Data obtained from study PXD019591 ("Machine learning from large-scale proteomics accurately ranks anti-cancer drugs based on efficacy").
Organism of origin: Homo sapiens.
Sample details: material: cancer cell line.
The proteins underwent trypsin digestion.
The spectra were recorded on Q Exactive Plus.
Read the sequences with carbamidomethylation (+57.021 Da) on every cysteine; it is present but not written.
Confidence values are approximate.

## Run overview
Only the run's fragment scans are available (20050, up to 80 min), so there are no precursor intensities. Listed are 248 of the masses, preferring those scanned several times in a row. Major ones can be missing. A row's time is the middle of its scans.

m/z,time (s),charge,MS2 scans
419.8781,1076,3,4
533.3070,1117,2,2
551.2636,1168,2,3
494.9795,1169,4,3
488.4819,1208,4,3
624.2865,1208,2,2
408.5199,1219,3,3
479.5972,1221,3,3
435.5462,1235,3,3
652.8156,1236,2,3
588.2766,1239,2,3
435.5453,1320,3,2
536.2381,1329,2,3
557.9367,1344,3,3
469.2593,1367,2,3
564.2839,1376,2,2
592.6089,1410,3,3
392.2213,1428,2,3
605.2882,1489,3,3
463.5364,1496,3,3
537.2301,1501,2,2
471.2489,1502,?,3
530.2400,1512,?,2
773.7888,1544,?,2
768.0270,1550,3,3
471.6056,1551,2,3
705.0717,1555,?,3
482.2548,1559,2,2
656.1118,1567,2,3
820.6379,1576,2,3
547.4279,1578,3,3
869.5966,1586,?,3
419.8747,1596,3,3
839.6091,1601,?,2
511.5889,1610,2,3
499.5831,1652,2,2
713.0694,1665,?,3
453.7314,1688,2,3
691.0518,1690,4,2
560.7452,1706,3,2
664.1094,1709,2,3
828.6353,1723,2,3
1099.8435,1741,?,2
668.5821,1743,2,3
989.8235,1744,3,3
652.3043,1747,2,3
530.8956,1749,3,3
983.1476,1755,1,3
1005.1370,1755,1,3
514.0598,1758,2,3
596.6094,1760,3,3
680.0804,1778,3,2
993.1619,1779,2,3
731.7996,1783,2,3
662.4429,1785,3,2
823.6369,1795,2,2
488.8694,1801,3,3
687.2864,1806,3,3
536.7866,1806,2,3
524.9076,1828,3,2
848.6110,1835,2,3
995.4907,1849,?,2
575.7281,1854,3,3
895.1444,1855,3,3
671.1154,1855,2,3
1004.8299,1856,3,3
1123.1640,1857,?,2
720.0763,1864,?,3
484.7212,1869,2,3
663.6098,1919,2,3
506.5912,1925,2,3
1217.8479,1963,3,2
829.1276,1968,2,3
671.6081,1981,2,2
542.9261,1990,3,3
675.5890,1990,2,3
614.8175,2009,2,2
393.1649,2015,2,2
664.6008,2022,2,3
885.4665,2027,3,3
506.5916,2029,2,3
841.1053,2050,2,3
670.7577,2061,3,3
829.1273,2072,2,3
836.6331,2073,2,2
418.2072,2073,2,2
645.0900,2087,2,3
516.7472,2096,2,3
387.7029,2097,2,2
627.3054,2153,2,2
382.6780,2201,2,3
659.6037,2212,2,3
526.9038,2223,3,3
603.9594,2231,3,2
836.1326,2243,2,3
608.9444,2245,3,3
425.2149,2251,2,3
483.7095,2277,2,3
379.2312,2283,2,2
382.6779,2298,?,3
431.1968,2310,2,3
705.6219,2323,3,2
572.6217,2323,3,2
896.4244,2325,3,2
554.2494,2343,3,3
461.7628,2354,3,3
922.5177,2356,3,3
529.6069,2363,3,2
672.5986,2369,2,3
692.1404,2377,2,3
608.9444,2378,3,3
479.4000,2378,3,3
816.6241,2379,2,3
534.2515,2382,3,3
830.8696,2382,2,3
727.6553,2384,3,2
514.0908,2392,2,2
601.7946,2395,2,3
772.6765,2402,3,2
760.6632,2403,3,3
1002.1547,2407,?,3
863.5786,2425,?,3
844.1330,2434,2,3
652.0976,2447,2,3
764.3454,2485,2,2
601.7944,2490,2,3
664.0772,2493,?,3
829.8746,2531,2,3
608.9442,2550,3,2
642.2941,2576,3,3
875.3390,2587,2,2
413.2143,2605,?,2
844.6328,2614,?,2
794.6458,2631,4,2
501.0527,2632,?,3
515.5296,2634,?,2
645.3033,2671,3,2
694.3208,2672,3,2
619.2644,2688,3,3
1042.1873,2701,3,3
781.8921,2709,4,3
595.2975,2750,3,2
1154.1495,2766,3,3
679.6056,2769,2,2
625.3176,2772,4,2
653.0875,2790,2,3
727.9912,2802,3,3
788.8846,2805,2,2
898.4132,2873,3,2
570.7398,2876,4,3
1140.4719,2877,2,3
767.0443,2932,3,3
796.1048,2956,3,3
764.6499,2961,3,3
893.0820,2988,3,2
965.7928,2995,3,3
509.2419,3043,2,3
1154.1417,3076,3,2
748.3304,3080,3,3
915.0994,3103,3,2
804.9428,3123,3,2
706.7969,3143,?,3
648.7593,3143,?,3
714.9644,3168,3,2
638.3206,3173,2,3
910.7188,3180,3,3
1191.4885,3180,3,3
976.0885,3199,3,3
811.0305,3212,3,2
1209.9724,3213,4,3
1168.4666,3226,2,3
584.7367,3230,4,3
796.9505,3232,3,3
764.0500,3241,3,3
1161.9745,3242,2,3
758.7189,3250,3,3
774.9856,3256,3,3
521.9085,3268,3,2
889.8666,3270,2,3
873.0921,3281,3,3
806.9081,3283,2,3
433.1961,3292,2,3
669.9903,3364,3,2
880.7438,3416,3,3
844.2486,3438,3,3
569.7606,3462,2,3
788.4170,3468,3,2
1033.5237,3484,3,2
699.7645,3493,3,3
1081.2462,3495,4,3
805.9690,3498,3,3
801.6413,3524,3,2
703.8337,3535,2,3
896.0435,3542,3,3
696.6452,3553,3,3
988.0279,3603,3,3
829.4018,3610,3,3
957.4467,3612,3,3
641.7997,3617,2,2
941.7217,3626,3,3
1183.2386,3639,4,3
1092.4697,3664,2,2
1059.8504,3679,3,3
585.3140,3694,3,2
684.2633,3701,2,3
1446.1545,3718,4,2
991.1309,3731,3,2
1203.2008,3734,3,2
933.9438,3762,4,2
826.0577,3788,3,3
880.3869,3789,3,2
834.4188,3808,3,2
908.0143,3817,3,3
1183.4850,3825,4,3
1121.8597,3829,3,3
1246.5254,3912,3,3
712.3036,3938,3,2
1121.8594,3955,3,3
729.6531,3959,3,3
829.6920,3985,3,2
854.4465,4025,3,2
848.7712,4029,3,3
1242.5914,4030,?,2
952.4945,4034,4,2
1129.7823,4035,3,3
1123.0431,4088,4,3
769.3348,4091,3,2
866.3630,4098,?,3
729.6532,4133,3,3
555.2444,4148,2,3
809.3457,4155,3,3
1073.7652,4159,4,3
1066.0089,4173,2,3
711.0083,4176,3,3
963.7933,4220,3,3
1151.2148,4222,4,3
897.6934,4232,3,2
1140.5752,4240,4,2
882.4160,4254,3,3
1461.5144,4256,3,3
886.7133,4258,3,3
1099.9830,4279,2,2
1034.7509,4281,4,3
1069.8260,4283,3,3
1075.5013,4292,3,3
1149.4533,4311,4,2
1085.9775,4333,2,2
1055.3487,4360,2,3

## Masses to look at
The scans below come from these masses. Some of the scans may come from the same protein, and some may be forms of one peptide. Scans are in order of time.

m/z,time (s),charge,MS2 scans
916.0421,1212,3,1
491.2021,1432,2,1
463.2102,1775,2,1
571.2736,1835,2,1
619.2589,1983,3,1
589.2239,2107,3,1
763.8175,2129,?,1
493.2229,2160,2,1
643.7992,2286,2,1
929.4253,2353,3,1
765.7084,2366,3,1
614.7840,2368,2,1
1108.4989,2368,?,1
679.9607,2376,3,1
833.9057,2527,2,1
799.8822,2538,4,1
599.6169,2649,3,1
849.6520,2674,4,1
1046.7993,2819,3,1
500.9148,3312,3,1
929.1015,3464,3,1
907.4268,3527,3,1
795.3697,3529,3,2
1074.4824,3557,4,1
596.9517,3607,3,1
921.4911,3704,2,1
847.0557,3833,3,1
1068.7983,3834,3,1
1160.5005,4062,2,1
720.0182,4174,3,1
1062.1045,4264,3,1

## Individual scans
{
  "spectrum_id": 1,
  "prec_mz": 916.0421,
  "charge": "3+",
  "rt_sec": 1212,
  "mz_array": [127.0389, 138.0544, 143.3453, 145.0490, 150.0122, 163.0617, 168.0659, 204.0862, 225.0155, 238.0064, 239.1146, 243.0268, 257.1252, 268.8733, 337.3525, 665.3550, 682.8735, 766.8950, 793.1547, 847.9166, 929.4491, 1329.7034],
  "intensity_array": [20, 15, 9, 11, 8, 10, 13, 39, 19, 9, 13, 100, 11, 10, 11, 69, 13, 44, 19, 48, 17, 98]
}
Proposed peptide: unassigned

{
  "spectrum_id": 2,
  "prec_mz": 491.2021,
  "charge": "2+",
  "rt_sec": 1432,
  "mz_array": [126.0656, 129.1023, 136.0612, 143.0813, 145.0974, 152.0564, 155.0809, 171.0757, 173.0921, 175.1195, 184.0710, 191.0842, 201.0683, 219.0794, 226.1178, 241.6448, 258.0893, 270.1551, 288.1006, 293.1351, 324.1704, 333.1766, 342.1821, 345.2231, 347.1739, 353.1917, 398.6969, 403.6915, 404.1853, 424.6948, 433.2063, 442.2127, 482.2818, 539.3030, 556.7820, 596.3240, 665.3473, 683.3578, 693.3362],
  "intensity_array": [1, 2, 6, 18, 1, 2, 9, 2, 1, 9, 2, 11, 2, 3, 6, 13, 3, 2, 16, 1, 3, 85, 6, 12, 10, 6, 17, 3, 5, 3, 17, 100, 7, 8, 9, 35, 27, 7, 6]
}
Proposed peptide: SMS[Phospho]GGHGLR (fairly confident)
Fragment annotation: y1 175.1195, a2 191.0842, b2-H2O 201.0683, b2 219.0794, y4 2+ 241.6448, y5 2+ 270.1551, b3-H3PO4 288.1006, y7-H3PO4 2+ 333.1766, y3 345.2231, y8-H3PO4 2+ 398.6969, precursor-H3PO4 2+ 442.2127, y4 482.2818, y5 539.3030, y6 596.3240, y7-H3PO4 665.3473

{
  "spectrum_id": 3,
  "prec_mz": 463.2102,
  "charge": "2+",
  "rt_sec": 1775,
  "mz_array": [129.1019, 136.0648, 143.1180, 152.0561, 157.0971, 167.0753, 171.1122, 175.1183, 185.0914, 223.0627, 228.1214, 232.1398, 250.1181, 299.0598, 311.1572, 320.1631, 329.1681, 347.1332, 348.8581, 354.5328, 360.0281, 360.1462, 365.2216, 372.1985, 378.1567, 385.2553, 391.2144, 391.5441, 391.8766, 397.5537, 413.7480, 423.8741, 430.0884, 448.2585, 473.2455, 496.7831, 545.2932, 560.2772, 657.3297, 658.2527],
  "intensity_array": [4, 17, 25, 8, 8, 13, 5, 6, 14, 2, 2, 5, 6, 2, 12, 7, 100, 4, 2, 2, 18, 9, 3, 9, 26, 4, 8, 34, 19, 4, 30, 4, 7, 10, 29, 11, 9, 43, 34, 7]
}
Proposed peptide: GLPSTAS[Phospho]GR (tentative) / GLPST[Phospho]ASGR (doubtful)
The doubt is over which residue is modified.
Fragment annotation for the leading candidate: a2 143.1180, internal PS-CO 157.0971, b2 171.1122, y1 175.1183, internal PS 185.0914, y2 232.1398, y7-H3PO4 2+ 329.1681, y4-H3PO4 372.1985, y7 2+ 378.1567, y5-H3PO4 473.2455, y6-H3PO4 560.2772, y7-H3PO4 657.3297, y6 658.2527

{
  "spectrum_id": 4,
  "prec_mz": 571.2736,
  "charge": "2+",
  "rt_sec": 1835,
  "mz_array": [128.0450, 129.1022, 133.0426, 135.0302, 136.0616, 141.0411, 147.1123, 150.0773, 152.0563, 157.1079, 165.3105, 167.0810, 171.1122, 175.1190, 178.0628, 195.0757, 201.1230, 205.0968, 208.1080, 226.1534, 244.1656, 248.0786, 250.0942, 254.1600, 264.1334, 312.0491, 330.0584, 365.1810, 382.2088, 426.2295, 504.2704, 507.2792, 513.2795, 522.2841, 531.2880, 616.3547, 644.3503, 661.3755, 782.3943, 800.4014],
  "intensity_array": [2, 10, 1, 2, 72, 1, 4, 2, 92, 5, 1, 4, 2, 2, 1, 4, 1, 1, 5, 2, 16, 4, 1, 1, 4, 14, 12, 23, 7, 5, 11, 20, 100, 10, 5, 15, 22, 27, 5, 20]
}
Proposed peptide: RPFGSVSS[Phospho]PK (leaning) / RPFGSVS[Phospho]SPK (doubtful)
The doubt is over which residue is modified.
Fragment annotation for the leading candidate: y1-H2O 129.1022, y1 147.1123, y2-H2O 226.1534, y2 244.1656, b2 254.1600, precursor-H3PO4 2+ 522.2841, a6 616.3547, b6 644.3503, b8-H3PO4 800.4014

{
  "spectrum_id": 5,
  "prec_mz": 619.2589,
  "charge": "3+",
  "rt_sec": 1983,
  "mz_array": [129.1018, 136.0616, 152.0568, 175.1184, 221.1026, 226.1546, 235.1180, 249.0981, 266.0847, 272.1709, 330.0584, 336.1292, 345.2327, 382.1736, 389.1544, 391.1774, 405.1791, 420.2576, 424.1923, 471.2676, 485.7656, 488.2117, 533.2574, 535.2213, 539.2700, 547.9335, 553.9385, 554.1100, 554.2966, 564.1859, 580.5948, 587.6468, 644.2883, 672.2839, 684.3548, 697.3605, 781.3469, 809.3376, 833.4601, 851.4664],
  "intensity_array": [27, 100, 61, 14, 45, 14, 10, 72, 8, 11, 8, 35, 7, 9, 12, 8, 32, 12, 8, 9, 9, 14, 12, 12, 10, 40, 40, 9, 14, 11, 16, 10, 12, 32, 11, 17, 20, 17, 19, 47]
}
Proposed peptide: [Gln->pyro-Glu]-QHSAQHHPS[Phospho]ITS[Phospho]LNR (leaning) / [Gln->pyro-Glu]-QHSAQHHPSIT[Phospho]S[Phospho]LNR (doubtful) / [Gln->pyro-Glu]-QHSAQHHPS[Phospho]IT[Phospho]SLNR (doubtful)
The doubt is over which residue is modified.
Fragment annotation for the leading candidate: y1 175.1184, a2 221.1026, b2 249.0981, b3 336.1292, b4-H2O 389.1544, b7 2+ 405.1791, internal HSAQ 424.1923, y4-H3PO4 471.2676, b9-H3PO4 2+ 488.2117, b5 535.2213, a6 644.2883, b6 672.2839, a7 781.3469, b7 809.3376

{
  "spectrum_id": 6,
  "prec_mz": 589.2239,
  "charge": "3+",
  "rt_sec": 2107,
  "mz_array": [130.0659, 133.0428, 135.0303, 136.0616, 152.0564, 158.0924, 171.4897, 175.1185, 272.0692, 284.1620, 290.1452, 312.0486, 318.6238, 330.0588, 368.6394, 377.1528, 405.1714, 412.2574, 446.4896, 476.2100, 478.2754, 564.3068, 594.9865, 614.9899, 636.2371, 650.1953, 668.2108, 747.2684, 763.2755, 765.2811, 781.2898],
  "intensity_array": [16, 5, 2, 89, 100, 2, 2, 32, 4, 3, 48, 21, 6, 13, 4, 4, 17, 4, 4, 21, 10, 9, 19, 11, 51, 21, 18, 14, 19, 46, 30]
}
Proposed peptide: not identified

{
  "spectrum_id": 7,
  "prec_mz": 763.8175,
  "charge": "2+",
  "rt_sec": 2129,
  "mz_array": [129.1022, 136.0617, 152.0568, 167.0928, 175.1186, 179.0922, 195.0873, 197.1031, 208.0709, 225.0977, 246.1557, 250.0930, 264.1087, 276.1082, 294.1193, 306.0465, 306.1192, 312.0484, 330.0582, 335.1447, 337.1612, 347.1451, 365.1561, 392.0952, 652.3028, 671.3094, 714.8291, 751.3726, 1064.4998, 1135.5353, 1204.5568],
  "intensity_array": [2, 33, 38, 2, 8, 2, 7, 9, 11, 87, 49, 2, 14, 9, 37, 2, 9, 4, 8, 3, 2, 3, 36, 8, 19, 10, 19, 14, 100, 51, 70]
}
Proposed peptide: SHS[Phospho]APSEVGFSDAR (confident)
Fragment annotation: y1 175.1186, a2 197.1031, b2 225.0977, y2 246.1557, b3-H3PO4 294.1193, b4-H3PO4 365.1561, b3 392.0952, y6 652.3028, y13-H3PO4 2+ 671.3094, precursor-H3PO4 2+ 714.8291, y7 751.3726, y10 1064.4998, y11 1135.5353, y12-H3PO4 1204.5568

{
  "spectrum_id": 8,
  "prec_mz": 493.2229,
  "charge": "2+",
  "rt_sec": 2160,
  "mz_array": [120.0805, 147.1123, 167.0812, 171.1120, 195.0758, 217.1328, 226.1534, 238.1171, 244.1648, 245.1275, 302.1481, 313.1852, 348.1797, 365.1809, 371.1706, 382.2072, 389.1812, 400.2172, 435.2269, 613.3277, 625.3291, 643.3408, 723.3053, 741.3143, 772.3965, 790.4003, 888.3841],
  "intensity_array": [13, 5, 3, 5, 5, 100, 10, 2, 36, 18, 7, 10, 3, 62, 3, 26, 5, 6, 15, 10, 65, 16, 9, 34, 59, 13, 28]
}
Proposed peptide: PFGSVSS[Phospho]PK (fairly confident)
Fragment annotation: immonium F 120.0805, y1 147.1123, a2 217.1328, y2-H2O 226.1534, y2 244.1648, b2 245.1275, b3 302.1481, y3-H3PO4 313.1852, b4-H2O 371.1706, b4 389.1812, y4-H3PO4 400.2172, y7-H3PO4 643.3408, y7-H2O 723.3053, y7 741.3143, y8-H3PO4 790.4003, y8 888.3841

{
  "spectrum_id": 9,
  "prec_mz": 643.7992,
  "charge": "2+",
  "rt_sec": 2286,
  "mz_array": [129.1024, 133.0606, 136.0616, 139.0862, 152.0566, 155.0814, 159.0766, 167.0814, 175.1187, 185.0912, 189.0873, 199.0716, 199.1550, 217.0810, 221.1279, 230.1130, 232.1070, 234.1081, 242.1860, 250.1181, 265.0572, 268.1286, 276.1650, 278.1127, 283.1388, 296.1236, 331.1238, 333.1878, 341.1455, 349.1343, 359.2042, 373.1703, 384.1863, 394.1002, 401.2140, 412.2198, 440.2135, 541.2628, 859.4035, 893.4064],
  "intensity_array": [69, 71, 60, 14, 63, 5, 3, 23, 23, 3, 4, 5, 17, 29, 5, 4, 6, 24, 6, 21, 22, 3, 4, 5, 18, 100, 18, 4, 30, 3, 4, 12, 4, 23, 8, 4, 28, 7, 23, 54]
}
Proposed peptide: no confident match

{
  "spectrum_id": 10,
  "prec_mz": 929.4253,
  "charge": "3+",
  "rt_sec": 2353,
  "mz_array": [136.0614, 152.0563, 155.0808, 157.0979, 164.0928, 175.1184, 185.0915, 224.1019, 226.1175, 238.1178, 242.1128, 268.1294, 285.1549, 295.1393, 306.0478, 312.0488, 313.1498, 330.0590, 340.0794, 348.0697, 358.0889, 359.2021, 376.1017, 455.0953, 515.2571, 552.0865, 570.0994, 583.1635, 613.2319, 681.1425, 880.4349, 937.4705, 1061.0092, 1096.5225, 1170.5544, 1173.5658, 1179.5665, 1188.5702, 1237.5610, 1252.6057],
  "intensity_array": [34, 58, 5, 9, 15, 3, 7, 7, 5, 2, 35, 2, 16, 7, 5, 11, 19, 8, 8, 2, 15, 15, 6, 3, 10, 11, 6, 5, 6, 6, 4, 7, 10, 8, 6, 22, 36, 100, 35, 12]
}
Proposed peptide: SPGAPSAGEAEARPSPSTTPLPDSS[Phospho]PSR (leaning) / SPGAPSAGEAEARPSPSTTPLPDS[Phospho]SPSR (doubtful)
The doubt is over which residue is modified.
Fragment annotation for the leading candidate: internal PG 155.0808, a2 157.0979, y1 175.1184, b2 185.0915, b3-H2O 224.1019, internal PGA 226.1175, b3 242.1128, a4 285.1549, b4-H2O 295.1393, b4 313.1498, y3 359.2021, y5-H3PO4 515.2571, y5 613.2319, y9-H3PO4 937.4705, y21-H3PO4 2+ 1061.0092, y22-H3PO4 2+ 1096.5225, y24-H3PO4 2+ 1188.5702, y26-H3PO4 2+ 1252.6057

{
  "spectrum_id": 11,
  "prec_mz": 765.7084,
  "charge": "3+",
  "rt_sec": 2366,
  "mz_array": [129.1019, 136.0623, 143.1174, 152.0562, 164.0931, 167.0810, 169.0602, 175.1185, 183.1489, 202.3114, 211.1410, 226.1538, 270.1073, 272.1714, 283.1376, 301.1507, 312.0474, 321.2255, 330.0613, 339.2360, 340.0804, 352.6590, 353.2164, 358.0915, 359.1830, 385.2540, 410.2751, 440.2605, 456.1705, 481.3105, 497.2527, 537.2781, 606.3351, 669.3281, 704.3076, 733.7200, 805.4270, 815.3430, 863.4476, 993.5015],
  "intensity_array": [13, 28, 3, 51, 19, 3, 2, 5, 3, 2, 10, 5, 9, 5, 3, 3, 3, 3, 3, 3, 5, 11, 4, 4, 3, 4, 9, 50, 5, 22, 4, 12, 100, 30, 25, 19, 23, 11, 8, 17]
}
Proposed peptide: KPLAAPGDGEGLGQTAQPS[Phospho]PPAR (fairly confident)
Fragment annotation: y1 175.1185, b2 226.1538, internal PGD 270.1073, internal QTA-H2O 283.1376, internal QTA 301.1507, b3-H2O 321.2255, b3 339.2360, y6 2+ 352.6590, internal PLAA 353.2164, b4 410.2751, y4 440.2605, internal PGDGE 456.1705, b5 481.3105, b11 2+ 497.2527, y6-H3PO4 606.3351, y6 704.3076, y8-H3PO4 805.4270, y7-NH3 815.3430, b11 993.5015

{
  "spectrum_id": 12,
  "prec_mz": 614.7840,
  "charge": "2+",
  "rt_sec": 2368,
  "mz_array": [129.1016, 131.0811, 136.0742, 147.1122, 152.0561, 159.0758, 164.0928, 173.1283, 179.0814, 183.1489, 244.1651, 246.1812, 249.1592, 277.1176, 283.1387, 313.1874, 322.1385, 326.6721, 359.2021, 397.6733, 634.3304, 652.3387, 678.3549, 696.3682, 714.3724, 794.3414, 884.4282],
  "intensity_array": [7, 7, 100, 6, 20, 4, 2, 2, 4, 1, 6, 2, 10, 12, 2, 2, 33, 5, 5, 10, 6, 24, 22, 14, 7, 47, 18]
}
Proposed peptide: SAYLPGQTS[Phospho]PK (fairly confident) / SAYLPGQT[Phospho]SPK (doubtful)
The doubt is over which residue is modified.
Fragment annotation for the leading candidate: y1-H2O 129.1016, a2 131.0811, immonium Y 136.0742, y1 147.1122, b2 159.0758, y2 244.1651, internal PGQ 283.1387, y3-H3PO4 313.1874, b3 322.1385, y7 2+ 397.6733, y7-H3PO4 696.3682, y7 794.3414

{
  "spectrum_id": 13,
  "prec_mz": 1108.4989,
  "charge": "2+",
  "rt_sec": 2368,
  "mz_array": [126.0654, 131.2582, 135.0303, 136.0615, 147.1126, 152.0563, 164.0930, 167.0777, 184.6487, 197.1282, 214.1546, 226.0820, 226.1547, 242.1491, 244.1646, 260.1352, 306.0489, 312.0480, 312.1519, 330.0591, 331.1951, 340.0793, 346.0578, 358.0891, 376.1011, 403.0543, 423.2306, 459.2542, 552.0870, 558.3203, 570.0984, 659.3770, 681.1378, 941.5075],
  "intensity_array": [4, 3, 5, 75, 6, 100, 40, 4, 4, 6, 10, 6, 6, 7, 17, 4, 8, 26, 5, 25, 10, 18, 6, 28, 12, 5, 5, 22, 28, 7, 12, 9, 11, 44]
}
Proposed peptide: QISSSSTGCLSS[Phospho]PNATVQSPK (leaning) / QISSSSTGCLS[Phospho]SPNATVQSPK (doubtful)
The doubt is over which residue is modified.
Fragment annotation for the leading candidate: y1 147.1126, a2 214.1546, y2-H2O 226.1547, b2 242.1491, y2 244.1646, b3-NH3 312.1519, y3 331.1951, y4 459.2542, y5 558.3203, y6 659.3770, y9 941.5075

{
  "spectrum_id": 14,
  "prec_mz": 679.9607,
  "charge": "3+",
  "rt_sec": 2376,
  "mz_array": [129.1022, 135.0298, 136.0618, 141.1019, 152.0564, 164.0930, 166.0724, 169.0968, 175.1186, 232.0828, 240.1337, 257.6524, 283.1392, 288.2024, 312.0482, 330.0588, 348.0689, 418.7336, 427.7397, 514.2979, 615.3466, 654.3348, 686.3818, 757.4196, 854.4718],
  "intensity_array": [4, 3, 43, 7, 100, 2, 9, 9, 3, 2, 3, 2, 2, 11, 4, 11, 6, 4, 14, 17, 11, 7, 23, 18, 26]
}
Proposed peptide: GNKS[Phospho]PS[Phospho]PPDGSPAATPEIR (leaning) / GNKSPS[Phospho]PPDGS[Phospho]PAATPEIR (doubtful) / GNKS[Phospho]PSPPDGS[Phospho]PAATPEIR (doubtful)
The doubt is over which residue is modified.
Fragment annotation for the leading candidate: internal PA-CO 141.1019, internal PA 169.0968, y1 175.1186, internal PAA 240.1337, y4 2+ 257.6524, b3-NH3 283.1392, y2 288.2024, y8-H2O 2+ 418.7336, y8 2+ 427.7397, y4 514.2979, y5 615.3466, y13 2+ 654.3348, y6 686.3818, y7 757.4196, y8 854.4718

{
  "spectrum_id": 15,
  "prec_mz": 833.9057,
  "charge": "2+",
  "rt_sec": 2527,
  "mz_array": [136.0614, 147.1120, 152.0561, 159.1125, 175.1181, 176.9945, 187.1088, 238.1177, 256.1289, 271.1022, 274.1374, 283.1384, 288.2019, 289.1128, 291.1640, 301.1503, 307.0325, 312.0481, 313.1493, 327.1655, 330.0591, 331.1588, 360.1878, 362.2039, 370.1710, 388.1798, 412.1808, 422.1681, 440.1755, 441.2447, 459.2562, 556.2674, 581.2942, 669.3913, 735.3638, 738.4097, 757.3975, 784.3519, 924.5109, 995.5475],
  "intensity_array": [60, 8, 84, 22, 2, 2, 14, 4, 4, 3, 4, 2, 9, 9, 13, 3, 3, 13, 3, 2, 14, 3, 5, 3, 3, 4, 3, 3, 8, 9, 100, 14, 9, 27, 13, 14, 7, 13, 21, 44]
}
Proposed peptide: SVSSNVASVS[Phospho]PIPAGSK (fairly confident)
Fragment annotation: y1 147.1120, a2 159.1125, b2 187.1088, b3-H2O 256.1289, internal SSN-H2O 271.1022, b3 274.1374, internal SNV-H2O 283.1384, internal SSN 289.1128, y3 291.1640, internal SNV 301.1503, internal PAGS 313.1493, y4 362.2039, internal VSSN 388.1798, y5-H2O 441.2447, y5 459.2562, b6-H2O 556.2674, y7 669.3913, y8-H3PO4 738.4097, y10-H3PO4 924.5109, y11-H3PO4 995.5475

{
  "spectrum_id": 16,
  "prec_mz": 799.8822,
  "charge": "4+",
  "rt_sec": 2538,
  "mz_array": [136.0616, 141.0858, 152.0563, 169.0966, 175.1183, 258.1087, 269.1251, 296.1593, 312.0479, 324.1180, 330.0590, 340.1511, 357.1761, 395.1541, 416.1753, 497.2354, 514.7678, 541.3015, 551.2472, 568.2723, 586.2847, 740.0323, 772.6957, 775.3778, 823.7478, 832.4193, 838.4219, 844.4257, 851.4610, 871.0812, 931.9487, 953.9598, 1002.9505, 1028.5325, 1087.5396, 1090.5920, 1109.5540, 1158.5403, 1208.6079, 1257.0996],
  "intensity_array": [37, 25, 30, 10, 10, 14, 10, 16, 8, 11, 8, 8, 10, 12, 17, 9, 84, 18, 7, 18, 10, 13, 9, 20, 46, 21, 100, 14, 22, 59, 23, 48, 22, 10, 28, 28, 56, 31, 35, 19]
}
Proposed peptide: GTQEVAPPTPLTPTSHTANTS[Phospho]PRPVSGMER (tentative) / GTQEVAPPTPLTPTS[Phospho]HTANTSPRPVSGMER (doubtful) / GTQEVAPPTPLTPT[Phospho]SHTANTSPRPVSGMER (doubtful) / GTQEVAPPTPLTPTSHT[Phospho]ANTSPRPVSGMER (doubtful)
The doubt is over which residue is modified.
Fragment annotation for the leading candidate: internal AP 169.0966, y1 175.1183, internal QE 258.1087, b3-H2O 269.1251, internal PPT 296.1593, internal QEV 357.1761, b4 416.1753, b5-H2O 497.2354, y9 2+ 514.7678, b6-H2O 568.2723, b6 586.2847, y21 3+ 772.6957, y7 775.3778, y24 3+ 871.0812, y18-H3PO4 2+ 953.9598, y18 2+ 1002.9505, y9 1028.5325, y21-H3PO4 2+ 1109.5540, y21 2+ 1158.5403, y23-H3PO4 2+ 1208.6079

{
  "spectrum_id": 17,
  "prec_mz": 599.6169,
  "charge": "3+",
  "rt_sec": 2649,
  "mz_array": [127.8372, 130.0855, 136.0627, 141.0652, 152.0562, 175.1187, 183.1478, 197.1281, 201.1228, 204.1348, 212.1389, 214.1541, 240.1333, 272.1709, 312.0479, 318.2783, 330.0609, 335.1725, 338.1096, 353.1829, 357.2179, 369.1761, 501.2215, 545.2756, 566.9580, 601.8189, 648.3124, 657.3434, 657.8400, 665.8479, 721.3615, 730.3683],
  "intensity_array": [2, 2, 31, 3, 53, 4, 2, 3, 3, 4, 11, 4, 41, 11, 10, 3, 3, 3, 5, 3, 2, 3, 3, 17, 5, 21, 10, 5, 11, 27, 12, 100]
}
Proposed peptide: S[Phospho]AVEQLCLAESTRPR (confident)
Fragment annotation: b2-H3PO4 141.0652, y1 175.1187, b3-H3PO4 240.1333, y2 272.1709, b3 338.1096, b4-H3PO4 369.1761, y9 2+ 545.2756, precursor-H3PO4 3+ 566.9580, y10 2+ 601.8189, y11 2+ 665.8479, y12-H2O 2+ 721.3615, y12 2+ 730.3683

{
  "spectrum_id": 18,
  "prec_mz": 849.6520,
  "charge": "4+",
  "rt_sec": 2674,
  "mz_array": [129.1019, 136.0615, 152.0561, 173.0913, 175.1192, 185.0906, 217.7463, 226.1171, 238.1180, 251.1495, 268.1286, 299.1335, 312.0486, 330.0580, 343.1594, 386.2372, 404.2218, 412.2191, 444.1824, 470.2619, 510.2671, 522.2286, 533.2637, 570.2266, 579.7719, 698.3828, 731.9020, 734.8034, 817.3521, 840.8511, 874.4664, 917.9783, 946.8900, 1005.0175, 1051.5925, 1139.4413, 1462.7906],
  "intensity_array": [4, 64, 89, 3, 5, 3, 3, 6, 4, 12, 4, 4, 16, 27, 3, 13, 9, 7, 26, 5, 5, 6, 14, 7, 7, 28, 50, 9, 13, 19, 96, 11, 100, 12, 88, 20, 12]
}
Proposed peptide: ATS[Phospho]PLCTSTASMVSSSPSTPSNIPQKPSQPAAK (doubtful) / ATSPLCTS[Phospho]TASMVSSSPSTPSNIPQKPSQPAAK (doubtful) / ATSPLCT[Phospho]STASMVSSSPSTPSNIPQKPSQPAAK (doubtful) / ATSPLCTST[Phospho]ASMVSSSPSTPSNIPQKPSQPAAK (doubtful)
The doubt is over which residue is modified.
Fragment annotation for the leading candidate: y1-H2O 129.1019, b2 173.0913, internal SP 185.0906, internal PQ 226.1171, internal PSN 299.1335, y4 386.2372, internal PSNI 412.2191, y7 698.3828, y14 2+ 731.9020, y17 2+ 874.4664, y18 2+ 917.9783, y20 2+ 1005.0175, y10 1051.5925, b11-H2O 1139.4413, y14 1462.7906

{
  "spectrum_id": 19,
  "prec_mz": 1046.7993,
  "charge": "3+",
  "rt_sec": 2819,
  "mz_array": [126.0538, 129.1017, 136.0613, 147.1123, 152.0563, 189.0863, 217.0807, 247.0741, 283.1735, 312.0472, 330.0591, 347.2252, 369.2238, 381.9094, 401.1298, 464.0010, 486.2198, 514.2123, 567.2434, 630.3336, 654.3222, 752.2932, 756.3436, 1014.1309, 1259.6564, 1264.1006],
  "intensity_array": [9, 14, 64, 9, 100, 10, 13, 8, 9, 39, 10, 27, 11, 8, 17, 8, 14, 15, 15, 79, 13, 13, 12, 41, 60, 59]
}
Proposed peptide: SEDS[Phospho]IAGSGVEHSTPDTEPGKEESWVSIK (doubtful) / SEDSIAGSGVEHST[Phospho]PDTEPGKEESWVSIK (doubtful) / SEDSIAGSGVEHS[Phospho]TPDTEPGKEESWVSIK (doubtful)
The doubt is over which residue is modified.
Fragment annotation for the leading candidate: y1-H2O 129.1017, y1 147.1123, a2 189.0863, b2 217.0807, internal PGK 283.1735, y3 347.2252, b4-H3PO4 401.1298, b5-H3PO4 514.2123, y11 2+ 630.3336, precursor-H3PO4 3+ 1014.1309, y11 1259.6564, y24 2+ 1264.1006

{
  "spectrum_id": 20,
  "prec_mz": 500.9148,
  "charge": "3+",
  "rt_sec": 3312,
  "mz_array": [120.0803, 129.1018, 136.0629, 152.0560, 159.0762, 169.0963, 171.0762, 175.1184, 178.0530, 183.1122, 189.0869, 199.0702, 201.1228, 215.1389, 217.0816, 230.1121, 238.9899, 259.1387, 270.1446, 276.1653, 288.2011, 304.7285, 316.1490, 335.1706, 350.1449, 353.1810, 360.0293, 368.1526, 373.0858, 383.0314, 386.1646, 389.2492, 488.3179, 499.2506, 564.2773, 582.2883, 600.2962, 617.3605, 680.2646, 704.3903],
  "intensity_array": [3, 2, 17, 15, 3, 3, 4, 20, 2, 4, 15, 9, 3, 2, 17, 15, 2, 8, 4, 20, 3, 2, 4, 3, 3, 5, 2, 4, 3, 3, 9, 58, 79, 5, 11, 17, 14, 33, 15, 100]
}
Proposed peptide: TQSS[Phospho]LTVSEVLTR (tentative) / TQS[Phospho]SLTVSEVLTR (tentative)
The doubt is over which residue is modified.
Fragment annotation for the leading candidate: y1 175.1184, internal TV-H2O 183.1122, internal SE-CO 189.0869, internal SE-H2O 199.0702, internal TV 201.1228, internal LT 215.1389, internal SE 217.0816, b2 230.1121, y2-NH3 259.1387, y2 276.1653, internal VSE 316.1490, b4-H3PO4 386.1646, y3 389.2492, y4 488.3179, b5-H3PO4 499.2506, b6-H3PO4 600.2962, y5 617.3605, b6-H2O 680.2646, y6 704.3903

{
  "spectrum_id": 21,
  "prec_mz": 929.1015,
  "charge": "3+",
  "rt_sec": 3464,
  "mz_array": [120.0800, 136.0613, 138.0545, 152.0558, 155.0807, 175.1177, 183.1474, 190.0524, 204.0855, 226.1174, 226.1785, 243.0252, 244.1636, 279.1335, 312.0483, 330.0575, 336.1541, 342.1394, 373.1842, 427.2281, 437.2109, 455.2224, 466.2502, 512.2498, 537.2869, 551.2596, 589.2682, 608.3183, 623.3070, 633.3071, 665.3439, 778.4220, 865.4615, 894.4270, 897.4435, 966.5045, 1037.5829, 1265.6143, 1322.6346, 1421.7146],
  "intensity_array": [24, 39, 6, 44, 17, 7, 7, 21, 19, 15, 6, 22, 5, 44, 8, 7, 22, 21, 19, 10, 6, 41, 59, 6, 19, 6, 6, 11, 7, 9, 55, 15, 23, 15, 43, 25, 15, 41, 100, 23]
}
Proposed peptide: GSGS[Phospho]ALGGPLDPQFVGPSDTSLGAAPGHR (leaning) / GS[Phospho]GSALGGPLDPQFVGPSDTSLGAAPGHR (doubtful)
The doubt is over which residue is modified.
Fragment annotation for the leading candidate: immonium F 120.0800, internal GP 155.0807, y1 175.1177, internal PQ 226.1174, b5-H3PO4 342.1394, internal PQF 373.1842, b6-H3PO4 455.2224, y4 466.2502, b7-H3PO4 512.2498, y5 537.2869, y6 608.3183, y13 2+ 633.3071, y7 665.3439, y8 778.4220, y9 865.4615, b11-H3PO4 894.4270, y18 2+ 897.4435, y10 966.5045, y13 1265.6143, y14 1322.6346, y15 1421.7146

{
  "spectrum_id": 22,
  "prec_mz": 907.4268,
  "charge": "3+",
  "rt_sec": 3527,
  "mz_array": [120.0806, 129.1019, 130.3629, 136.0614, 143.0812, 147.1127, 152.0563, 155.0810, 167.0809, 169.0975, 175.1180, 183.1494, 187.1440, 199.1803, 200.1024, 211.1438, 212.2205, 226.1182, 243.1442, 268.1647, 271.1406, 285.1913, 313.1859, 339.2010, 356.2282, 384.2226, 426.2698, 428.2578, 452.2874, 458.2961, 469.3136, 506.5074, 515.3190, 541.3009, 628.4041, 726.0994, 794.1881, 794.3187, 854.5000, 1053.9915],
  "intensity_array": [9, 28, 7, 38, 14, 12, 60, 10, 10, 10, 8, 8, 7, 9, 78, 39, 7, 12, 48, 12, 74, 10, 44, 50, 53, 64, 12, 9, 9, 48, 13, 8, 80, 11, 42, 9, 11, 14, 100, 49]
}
Proposed peptide: AAGALLTEGEACHMSLSS[Phospho]PELGPLTK (tentative) / AAGALLTEGEACHMSLS[Phospho]SPELGPLTK (doubtful) / AAGALLTEGEACHMS[Phospho]LSSPELGPLTK (doubtful)
The doubt is over which residue is modified.
Fragment annotation for the leading candidate: y1-H2O 129.1019, b2 143.0812, y1 147.1127, internal GP 155.0810, internal PL-CO 183.1494, b3 200.1024, internal PL 211.1438, a4 243.1442, internal LGP 268.1647, b4 271.1406, internal AGAL 313.1859, a5 356.2282, b5 384.2226, y4 458.2961, y5 515.3190, y6 628.4041, y8 854.5000

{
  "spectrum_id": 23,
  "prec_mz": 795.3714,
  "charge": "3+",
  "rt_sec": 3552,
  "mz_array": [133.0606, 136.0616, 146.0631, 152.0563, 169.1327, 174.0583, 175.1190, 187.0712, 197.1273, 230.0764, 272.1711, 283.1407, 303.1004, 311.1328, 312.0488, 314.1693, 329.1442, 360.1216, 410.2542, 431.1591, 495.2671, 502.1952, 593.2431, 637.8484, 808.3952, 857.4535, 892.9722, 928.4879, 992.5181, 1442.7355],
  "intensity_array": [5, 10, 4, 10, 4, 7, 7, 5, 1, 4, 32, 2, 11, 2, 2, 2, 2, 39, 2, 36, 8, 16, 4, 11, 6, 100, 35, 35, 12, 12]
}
Proposed peptide: [Acetyl]-MEGAAAPVAGDRPDLGLGAPGS[Phospho]PR (fairly confident)
Fragment annotation: a1 146.0631, internal PV-CO 169.1327, b1 174.0583, y1 175.1190, internal EG 187.0712, internal PV 197.1273, y2 272.1711, internal GAPG 283.1407, b2 303.1004, internal EGAA 329.1442, b3 360.1216, b4 431.1591, y5-H3PO4 495.2671, b5 502.1952, y5 593.2431, y13-H3PO4 2+ 637.8484, y18-H3PO4 2+ 857.4535, y19-H3PO4 2+ 892.9722, y20-H3PO4 2+ 928.4879, y22-H3PO4 2+ 992.5181

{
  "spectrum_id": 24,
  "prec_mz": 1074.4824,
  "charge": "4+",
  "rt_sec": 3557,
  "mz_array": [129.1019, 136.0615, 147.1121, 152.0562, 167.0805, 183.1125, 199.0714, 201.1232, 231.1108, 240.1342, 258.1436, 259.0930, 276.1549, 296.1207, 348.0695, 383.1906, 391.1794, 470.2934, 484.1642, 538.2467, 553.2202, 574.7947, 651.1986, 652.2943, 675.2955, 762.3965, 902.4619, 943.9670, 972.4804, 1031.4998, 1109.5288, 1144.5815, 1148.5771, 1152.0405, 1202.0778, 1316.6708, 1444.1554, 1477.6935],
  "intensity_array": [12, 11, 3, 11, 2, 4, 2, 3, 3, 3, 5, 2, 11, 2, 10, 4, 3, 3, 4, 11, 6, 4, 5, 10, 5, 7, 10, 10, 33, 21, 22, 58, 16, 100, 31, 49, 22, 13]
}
Proposed peptide: LS[Phospho]AEYEKVELPS[Phospho]EEQVSGSQGPSEEKPAPLATEVFDEK with an M+1 precursor (leaning) / LS[Phospho]AEYEKVELPSEEQVS[Phospho]GSQGPSEEKPAPLATEVFDEK with an M+1 precursor (doubtful) / LS[Phospho]AEYEKVELPSEEQVSGS[Phospho]QGPSEEKPAPLATEVFDEK with an M+1 precursor (doubtful)
The doubt is over which residue is modified.
Fragment annotation for the leading candidate: y1-H2O 129.1019, y1 147.1121, b2-H3PO4 183.1125, y2-H2O 258.1436, internal EE 259.0930, y2 276.1549, b4-H3PO4 383.1906, y3 391.1794, internal KVEL 470.2934, y4 538.2467, y10 2+ 574.7947, internal PS[Phospho]EEQ 651.1986, b6-H3PO4 675.2955, b8-H3PO4 902.4619, y17 2+ 943.9670, y18 2+ 972.4804, b9-H3PO4 1031.4998, b10-H3PO4 1144.5815, y10 1148.5771, y22 2+ 1152.0405, y12 1316.6708, y28-H3PO4 2+ 1477.6935

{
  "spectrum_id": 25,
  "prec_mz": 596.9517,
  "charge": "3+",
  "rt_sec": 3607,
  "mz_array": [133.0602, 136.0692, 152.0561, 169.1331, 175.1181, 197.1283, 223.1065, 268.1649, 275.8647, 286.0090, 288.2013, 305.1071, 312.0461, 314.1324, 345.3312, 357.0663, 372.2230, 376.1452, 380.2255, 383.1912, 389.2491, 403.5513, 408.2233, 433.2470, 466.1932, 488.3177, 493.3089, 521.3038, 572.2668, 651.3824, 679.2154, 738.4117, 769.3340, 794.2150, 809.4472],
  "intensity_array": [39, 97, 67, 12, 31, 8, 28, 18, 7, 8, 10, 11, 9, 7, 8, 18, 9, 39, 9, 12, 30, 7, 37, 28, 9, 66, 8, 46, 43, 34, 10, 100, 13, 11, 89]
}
Proposed peptide: S[Phospho]PTPESSTIASYVTLR (tentative) / SPT[Phospho]PESSTIASYVTLR (doubtful) / SPTPESS[Phospho]TIASYVTLR (doubtful) / SPTPES[Phospho]STIASYVTLR (doubtful)
The doubt is over which residue is modified.
Fragment annotation for the leading candidate: y1 175.1181, y2 288.2013, internal PES 314.1324, y3-NH3 372.2230, y3 389.2491, y4 488.3177, y5 651.3824, y6 738.4117, b8-H3PO4 769.3340, y7 809.4472

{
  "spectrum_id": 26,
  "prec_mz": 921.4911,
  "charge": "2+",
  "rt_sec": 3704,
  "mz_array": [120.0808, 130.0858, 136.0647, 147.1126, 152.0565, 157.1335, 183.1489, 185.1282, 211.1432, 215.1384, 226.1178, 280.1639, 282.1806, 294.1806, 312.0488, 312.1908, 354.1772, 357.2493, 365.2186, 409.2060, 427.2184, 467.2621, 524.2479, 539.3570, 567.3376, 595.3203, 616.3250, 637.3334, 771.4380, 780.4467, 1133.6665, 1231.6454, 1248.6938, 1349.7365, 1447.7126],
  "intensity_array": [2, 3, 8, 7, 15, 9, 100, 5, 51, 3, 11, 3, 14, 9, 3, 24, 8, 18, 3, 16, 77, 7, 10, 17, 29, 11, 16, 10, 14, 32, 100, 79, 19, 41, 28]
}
Proposed peptide: LAPITDPQQLQLS[Phospho]PLK (confident)
Fragment annotation: y1-NH3 130.0858, y1 147.1126, a2 157.1335, internal PI-CO 183.1489, b2 185.1282, internal PI 211.1432, internal IT 215.1384, internal PQ 226.1178, b3 282.1806, internal PIT-H2O 294.1806, internal PIT 312.1908, internal PQQ 354.1772, y3 357.2493, internal PITD 427.2184, internal PQQL 467.2621, y4 524.2479, y5-H3PO4 539.3570, y10-H3PO4 2+ 567.3376, internal PQQLQ 595.3203, y10 2+ 616.3250, y5 637.3334, y14-H3PO4 2+ 780.4467, y10-H3PO4 1133.6665, y10 1231.6454, y11-H3PO4 1248.6938, y12-H3PO4 1349.7365, y12 1447.7126

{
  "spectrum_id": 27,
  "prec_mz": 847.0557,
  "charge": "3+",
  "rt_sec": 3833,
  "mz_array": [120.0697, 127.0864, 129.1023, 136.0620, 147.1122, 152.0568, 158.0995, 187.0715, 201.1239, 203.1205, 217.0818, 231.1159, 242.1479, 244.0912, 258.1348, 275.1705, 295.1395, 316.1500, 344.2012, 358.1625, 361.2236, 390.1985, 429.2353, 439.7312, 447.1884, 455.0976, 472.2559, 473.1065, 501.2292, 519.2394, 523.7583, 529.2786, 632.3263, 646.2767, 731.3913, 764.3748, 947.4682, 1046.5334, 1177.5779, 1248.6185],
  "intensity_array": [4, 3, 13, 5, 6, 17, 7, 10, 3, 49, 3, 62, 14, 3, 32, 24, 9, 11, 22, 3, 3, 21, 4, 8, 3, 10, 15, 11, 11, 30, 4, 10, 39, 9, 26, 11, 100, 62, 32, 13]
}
Proposed peptide: MVIQGPSS[Phospho]PQGEAMVTDVLEDQK (leaning) / MVIQGPS[Phospho]SPQGEAMVTDVLEDQK (doubtful)
The doubt is over which residue is modified.
Fragment annotation for the leading candidate: y1-H2O 129.1023, y1 147.1122, internal GE 187.0715, internal VT 201.1239, a2 203.1205, internal TD 217.0818, b2 231.1159, internal IQ 242.1479, internal DQ 244.0912, y2 275.1705, internal VTD 316.1500, b3 344.2012, internal LED 358.1625, y3 390.1985, internal TDVL 429.2353, internal MVTD 447.1884, b4 472.2559, y4-H2O 501.2292, y4 519.2394, b5 529.2786, y5 632.3263, y6 731.3913, y8 947.4682, y9 1046.5334, y10 1177.5779, y11 1248.6185

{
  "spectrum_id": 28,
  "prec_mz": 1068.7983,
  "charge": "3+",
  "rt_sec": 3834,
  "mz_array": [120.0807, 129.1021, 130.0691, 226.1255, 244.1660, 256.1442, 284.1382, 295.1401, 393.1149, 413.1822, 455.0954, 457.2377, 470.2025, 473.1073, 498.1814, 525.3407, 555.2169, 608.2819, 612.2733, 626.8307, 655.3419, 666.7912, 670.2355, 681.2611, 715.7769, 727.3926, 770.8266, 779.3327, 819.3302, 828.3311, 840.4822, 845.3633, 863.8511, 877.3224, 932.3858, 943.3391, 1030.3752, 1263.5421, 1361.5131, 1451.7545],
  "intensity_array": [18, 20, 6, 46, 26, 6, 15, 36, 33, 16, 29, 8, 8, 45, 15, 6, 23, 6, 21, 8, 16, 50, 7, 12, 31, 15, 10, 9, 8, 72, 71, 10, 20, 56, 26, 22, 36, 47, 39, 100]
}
Proposed peptide: KPSLVSDLPWEGAAPQS[Phospho]PSFSGSEDSGS[Phospho]PK (leaning) / KPSLVSDLPWEGAAPQS[Phospho]PSFSGSEDS[Phospho]GSPK (doubtful)
The doubt is over which residue is modified.
Fragment annotation for the leading candidate: immonium F 120.0807, y1-H2O 129.1021, y2 244.1660, internal PW-CO 256.1442, internal PW 284.1382, internal PQS[Phospho] 393.1149, internal PWE 413.1822, y5-H3PO4 457.2377, internal PWEG 470.2025, b5 525.3407, y5 555.2169, internal PWEGAA 612.2733, b11 2+ 626.8307, b12 2+ 655.3419, y6 670.2355, y13 2+ 681.2611, y14-H3PO4 2+ 715.7769, b7 727.3926, y16-H3PO4 2+ 828.3311, b8 840.4822, y9-H3PO4 845.3633, y17-H3PO4 2+ 863.8511, y16 2+ 877.3224, y10-H3PO4 932.3858, y9 943.3391, y10 1030.3752, y13-H3PO4 1263.5421, y13 1361.5131, b14 1451.7545

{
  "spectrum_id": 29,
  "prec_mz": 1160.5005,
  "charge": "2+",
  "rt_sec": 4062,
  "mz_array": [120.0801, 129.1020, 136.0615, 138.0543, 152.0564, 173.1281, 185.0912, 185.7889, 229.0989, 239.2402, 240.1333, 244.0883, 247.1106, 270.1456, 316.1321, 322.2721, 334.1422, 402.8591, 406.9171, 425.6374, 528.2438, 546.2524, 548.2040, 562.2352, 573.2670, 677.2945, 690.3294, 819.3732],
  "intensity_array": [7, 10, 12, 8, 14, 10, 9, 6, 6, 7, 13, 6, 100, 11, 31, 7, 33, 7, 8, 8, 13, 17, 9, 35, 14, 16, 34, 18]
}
Proposed peptide: SLS[Phospho]FEMQQDELIEKPMSPM (tentative) / S[Phospho]LSFEMQQDELIEKPMSPM (doubtful)
The doubt is over which residue is modified.
Fragment annotation for the leading candidate: immonium F 120.0801, a2 173.1281, internal SP 185.0912, y2-H2O 229.0989, y2 247.1106, b3-H3PO4 270.1456, y3-H2O 316.1321, y3 334.1422, b5-H3PO4 546.2524, y5 562.2352, b6-H3PO4 677.2945, y6 690.3294, y7 819.3732

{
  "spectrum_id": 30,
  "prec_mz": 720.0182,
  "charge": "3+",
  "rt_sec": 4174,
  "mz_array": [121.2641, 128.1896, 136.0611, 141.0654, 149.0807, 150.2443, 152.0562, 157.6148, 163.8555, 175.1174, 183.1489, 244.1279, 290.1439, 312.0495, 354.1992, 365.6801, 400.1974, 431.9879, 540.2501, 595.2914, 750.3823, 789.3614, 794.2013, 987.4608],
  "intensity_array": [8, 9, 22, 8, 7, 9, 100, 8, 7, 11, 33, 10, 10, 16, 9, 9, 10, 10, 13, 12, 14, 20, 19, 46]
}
Proposed peptide: none found

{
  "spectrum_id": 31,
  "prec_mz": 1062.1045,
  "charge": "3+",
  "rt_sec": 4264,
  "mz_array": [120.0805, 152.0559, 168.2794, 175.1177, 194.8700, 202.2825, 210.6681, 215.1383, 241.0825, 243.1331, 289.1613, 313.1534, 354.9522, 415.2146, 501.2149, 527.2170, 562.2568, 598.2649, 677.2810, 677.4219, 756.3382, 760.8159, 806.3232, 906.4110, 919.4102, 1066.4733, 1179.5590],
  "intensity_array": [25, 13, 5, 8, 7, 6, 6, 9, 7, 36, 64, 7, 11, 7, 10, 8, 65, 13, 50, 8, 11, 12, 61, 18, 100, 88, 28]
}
Proposed peptide: LEEEPSASS[Phospho]PQYACDFNLFLEDSADNR (leaning) / LEEEPSAS[Phospho]SPQYACDFNLFLEDSADNR (doubtful) / LEEEPSASSPQY[Phospho]ACDFNLFLEDSADNR (doubtful)
The doubt is over which residue is modified.
Fragment annotation for the leading candidate: immonium F 120.0805, y1 175.1177, a2 215.1383, b2 243.1331, y2 289.1613, b4 501.2149, y5 562.2568, b5 598.2649, y6 677.2810, b7 756.3382, y7 806.3232, y8 919.4102, y9 1066.4733, y10 1179.5590

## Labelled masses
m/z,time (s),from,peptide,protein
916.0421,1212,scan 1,no label,-
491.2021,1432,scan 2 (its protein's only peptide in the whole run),SMS[Phospho]GGHGLR,TSC2 (rests on one peptide)
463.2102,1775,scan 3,GLPSTAS[Phospho]GR (uncertain),"CSNK1D, if the peptide is right"
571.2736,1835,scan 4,RPFGSVSS[Phospho]PK (uncertain),"PDLIM5, if the peptide is right"
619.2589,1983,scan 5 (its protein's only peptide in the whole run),[Gln->pyro-Glu]-QHSAQHHPS[Phospho]ITS[Phospho]LNR (site uncertain),TENM3 (rests on one peptide)
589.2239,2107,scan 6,no label,-
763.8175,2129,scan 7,SHS[Phospho]APSEVGFSDAR,LUZP1
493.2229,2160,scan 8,PFGSVSS[Phospho]PK,PDLIM5
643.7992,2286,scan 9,no label,-
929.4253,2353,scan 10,SPGAPSAGEAEARPSPSTTPLPDSS[Phospho]PSR (site uncertain),NHSL1
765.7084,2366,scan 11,KPLAAPGDGEGLGQTAQPS[Phospho]PPAR,CEP170B
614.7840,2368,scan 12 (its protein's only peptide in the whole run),SAYLPGQTS[Phospho]PK (site uncertain),BTBD7 (rests on one peptide)
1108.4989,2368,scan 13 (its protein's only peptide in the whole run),QISSSSTGCLSS[Phospho]PNATVQSPK (uncertain),"IVNS1ABP, if the peptide is right (rests on one peptide)"
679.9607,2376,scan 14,GNKS[Phospho]PS[Phospho]PPDGSPAATPEIR (site uncertain),BIN1
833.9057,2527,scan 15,SVSSNVASVS[Phospho]PIPAGSK,DYNC1LI1
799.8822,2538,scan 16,GTQEVAPPTPLTPTSHTANTS[Phospho]PRPVSGMER (site uncertain),CSNK1D
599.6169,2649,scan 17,S[Phospho]AVEQLCLAESTRPR,PLEKHA5
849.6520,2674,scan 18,ATS[Phospho]PLCTSTASMVSSSPSTPSNIPQKPSQPAAK (only a guess),"CLIP1, if the peptide is right"
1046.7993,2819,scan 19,SEDS[Phospho]IAGSGVEHSTPDTEPGKEESWVSIK (only a guess),"AKAP12, if the peptide is right"
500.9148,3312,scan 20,TQSS[Phospho]LTVSEVLTR (site uncertain),LUZP1
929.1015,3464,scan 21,GSGS[Phospho]ALGGPLDPQFVGPSDTSLGAAPGHR (site uncertain),FGD1
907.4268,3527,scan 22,AAGALLTEGEACHMSLSS[Phospho]PELGPLTK (site uncertain),AKAP13
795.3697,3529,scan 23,[Acetyl]-MEGAAAPVAGDRPDLGLGAPGS[Phospho]PR,NUAK1
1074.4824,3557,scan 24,LS[Phospho]AEYEKVELPS[Phospho]EEQVSGSQGPSEEKPAPLATEVFDEK with an M+1 precursor (site uncertain),AKAP12
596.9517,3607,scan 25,S[Phospho]PTPESSTIASYVTLR (site uncertain),PLEKHA5
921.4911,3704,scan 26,LAPITDPQQLQLS[Phospho]PLK,RRM2
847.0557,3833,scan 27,MVIQGPSS[Phospho]PQGEAMVTDVLEDQK (site uncertain),TP53BP1
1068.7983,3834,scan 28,KPSLVSDLPWEGAAPQS[Phospho]PSFSGSEDSGS[Phospho]PK (site uncertain),SNTB2
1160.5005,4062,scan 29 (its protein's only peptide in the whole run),SLS[Phospho]FEMQQDELIEKPMSPM (site uncertain),IVNS1ABP (rests on one peptide)
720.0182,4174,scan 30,no label,-
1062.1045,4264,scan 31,LEEEPSASS[Phospho]PQYACDFNLFLEDSADNR (site uncertain),ERCC6L

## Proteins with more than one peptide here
- Scans 7 and 20: 2 peptides of Leucine zipper protein 1 (LUZP1, Q86V48). These scans cover residues 903-916 and 993-1005 of its 1076 residues.
- Scans 17 and 25: 2 peptides of Pleckstrin homology domain-containing family A member 5 (PLEKHA5, Q9HAU0). These scans cover residues 855-870 and 885-899 of its 1116 residues.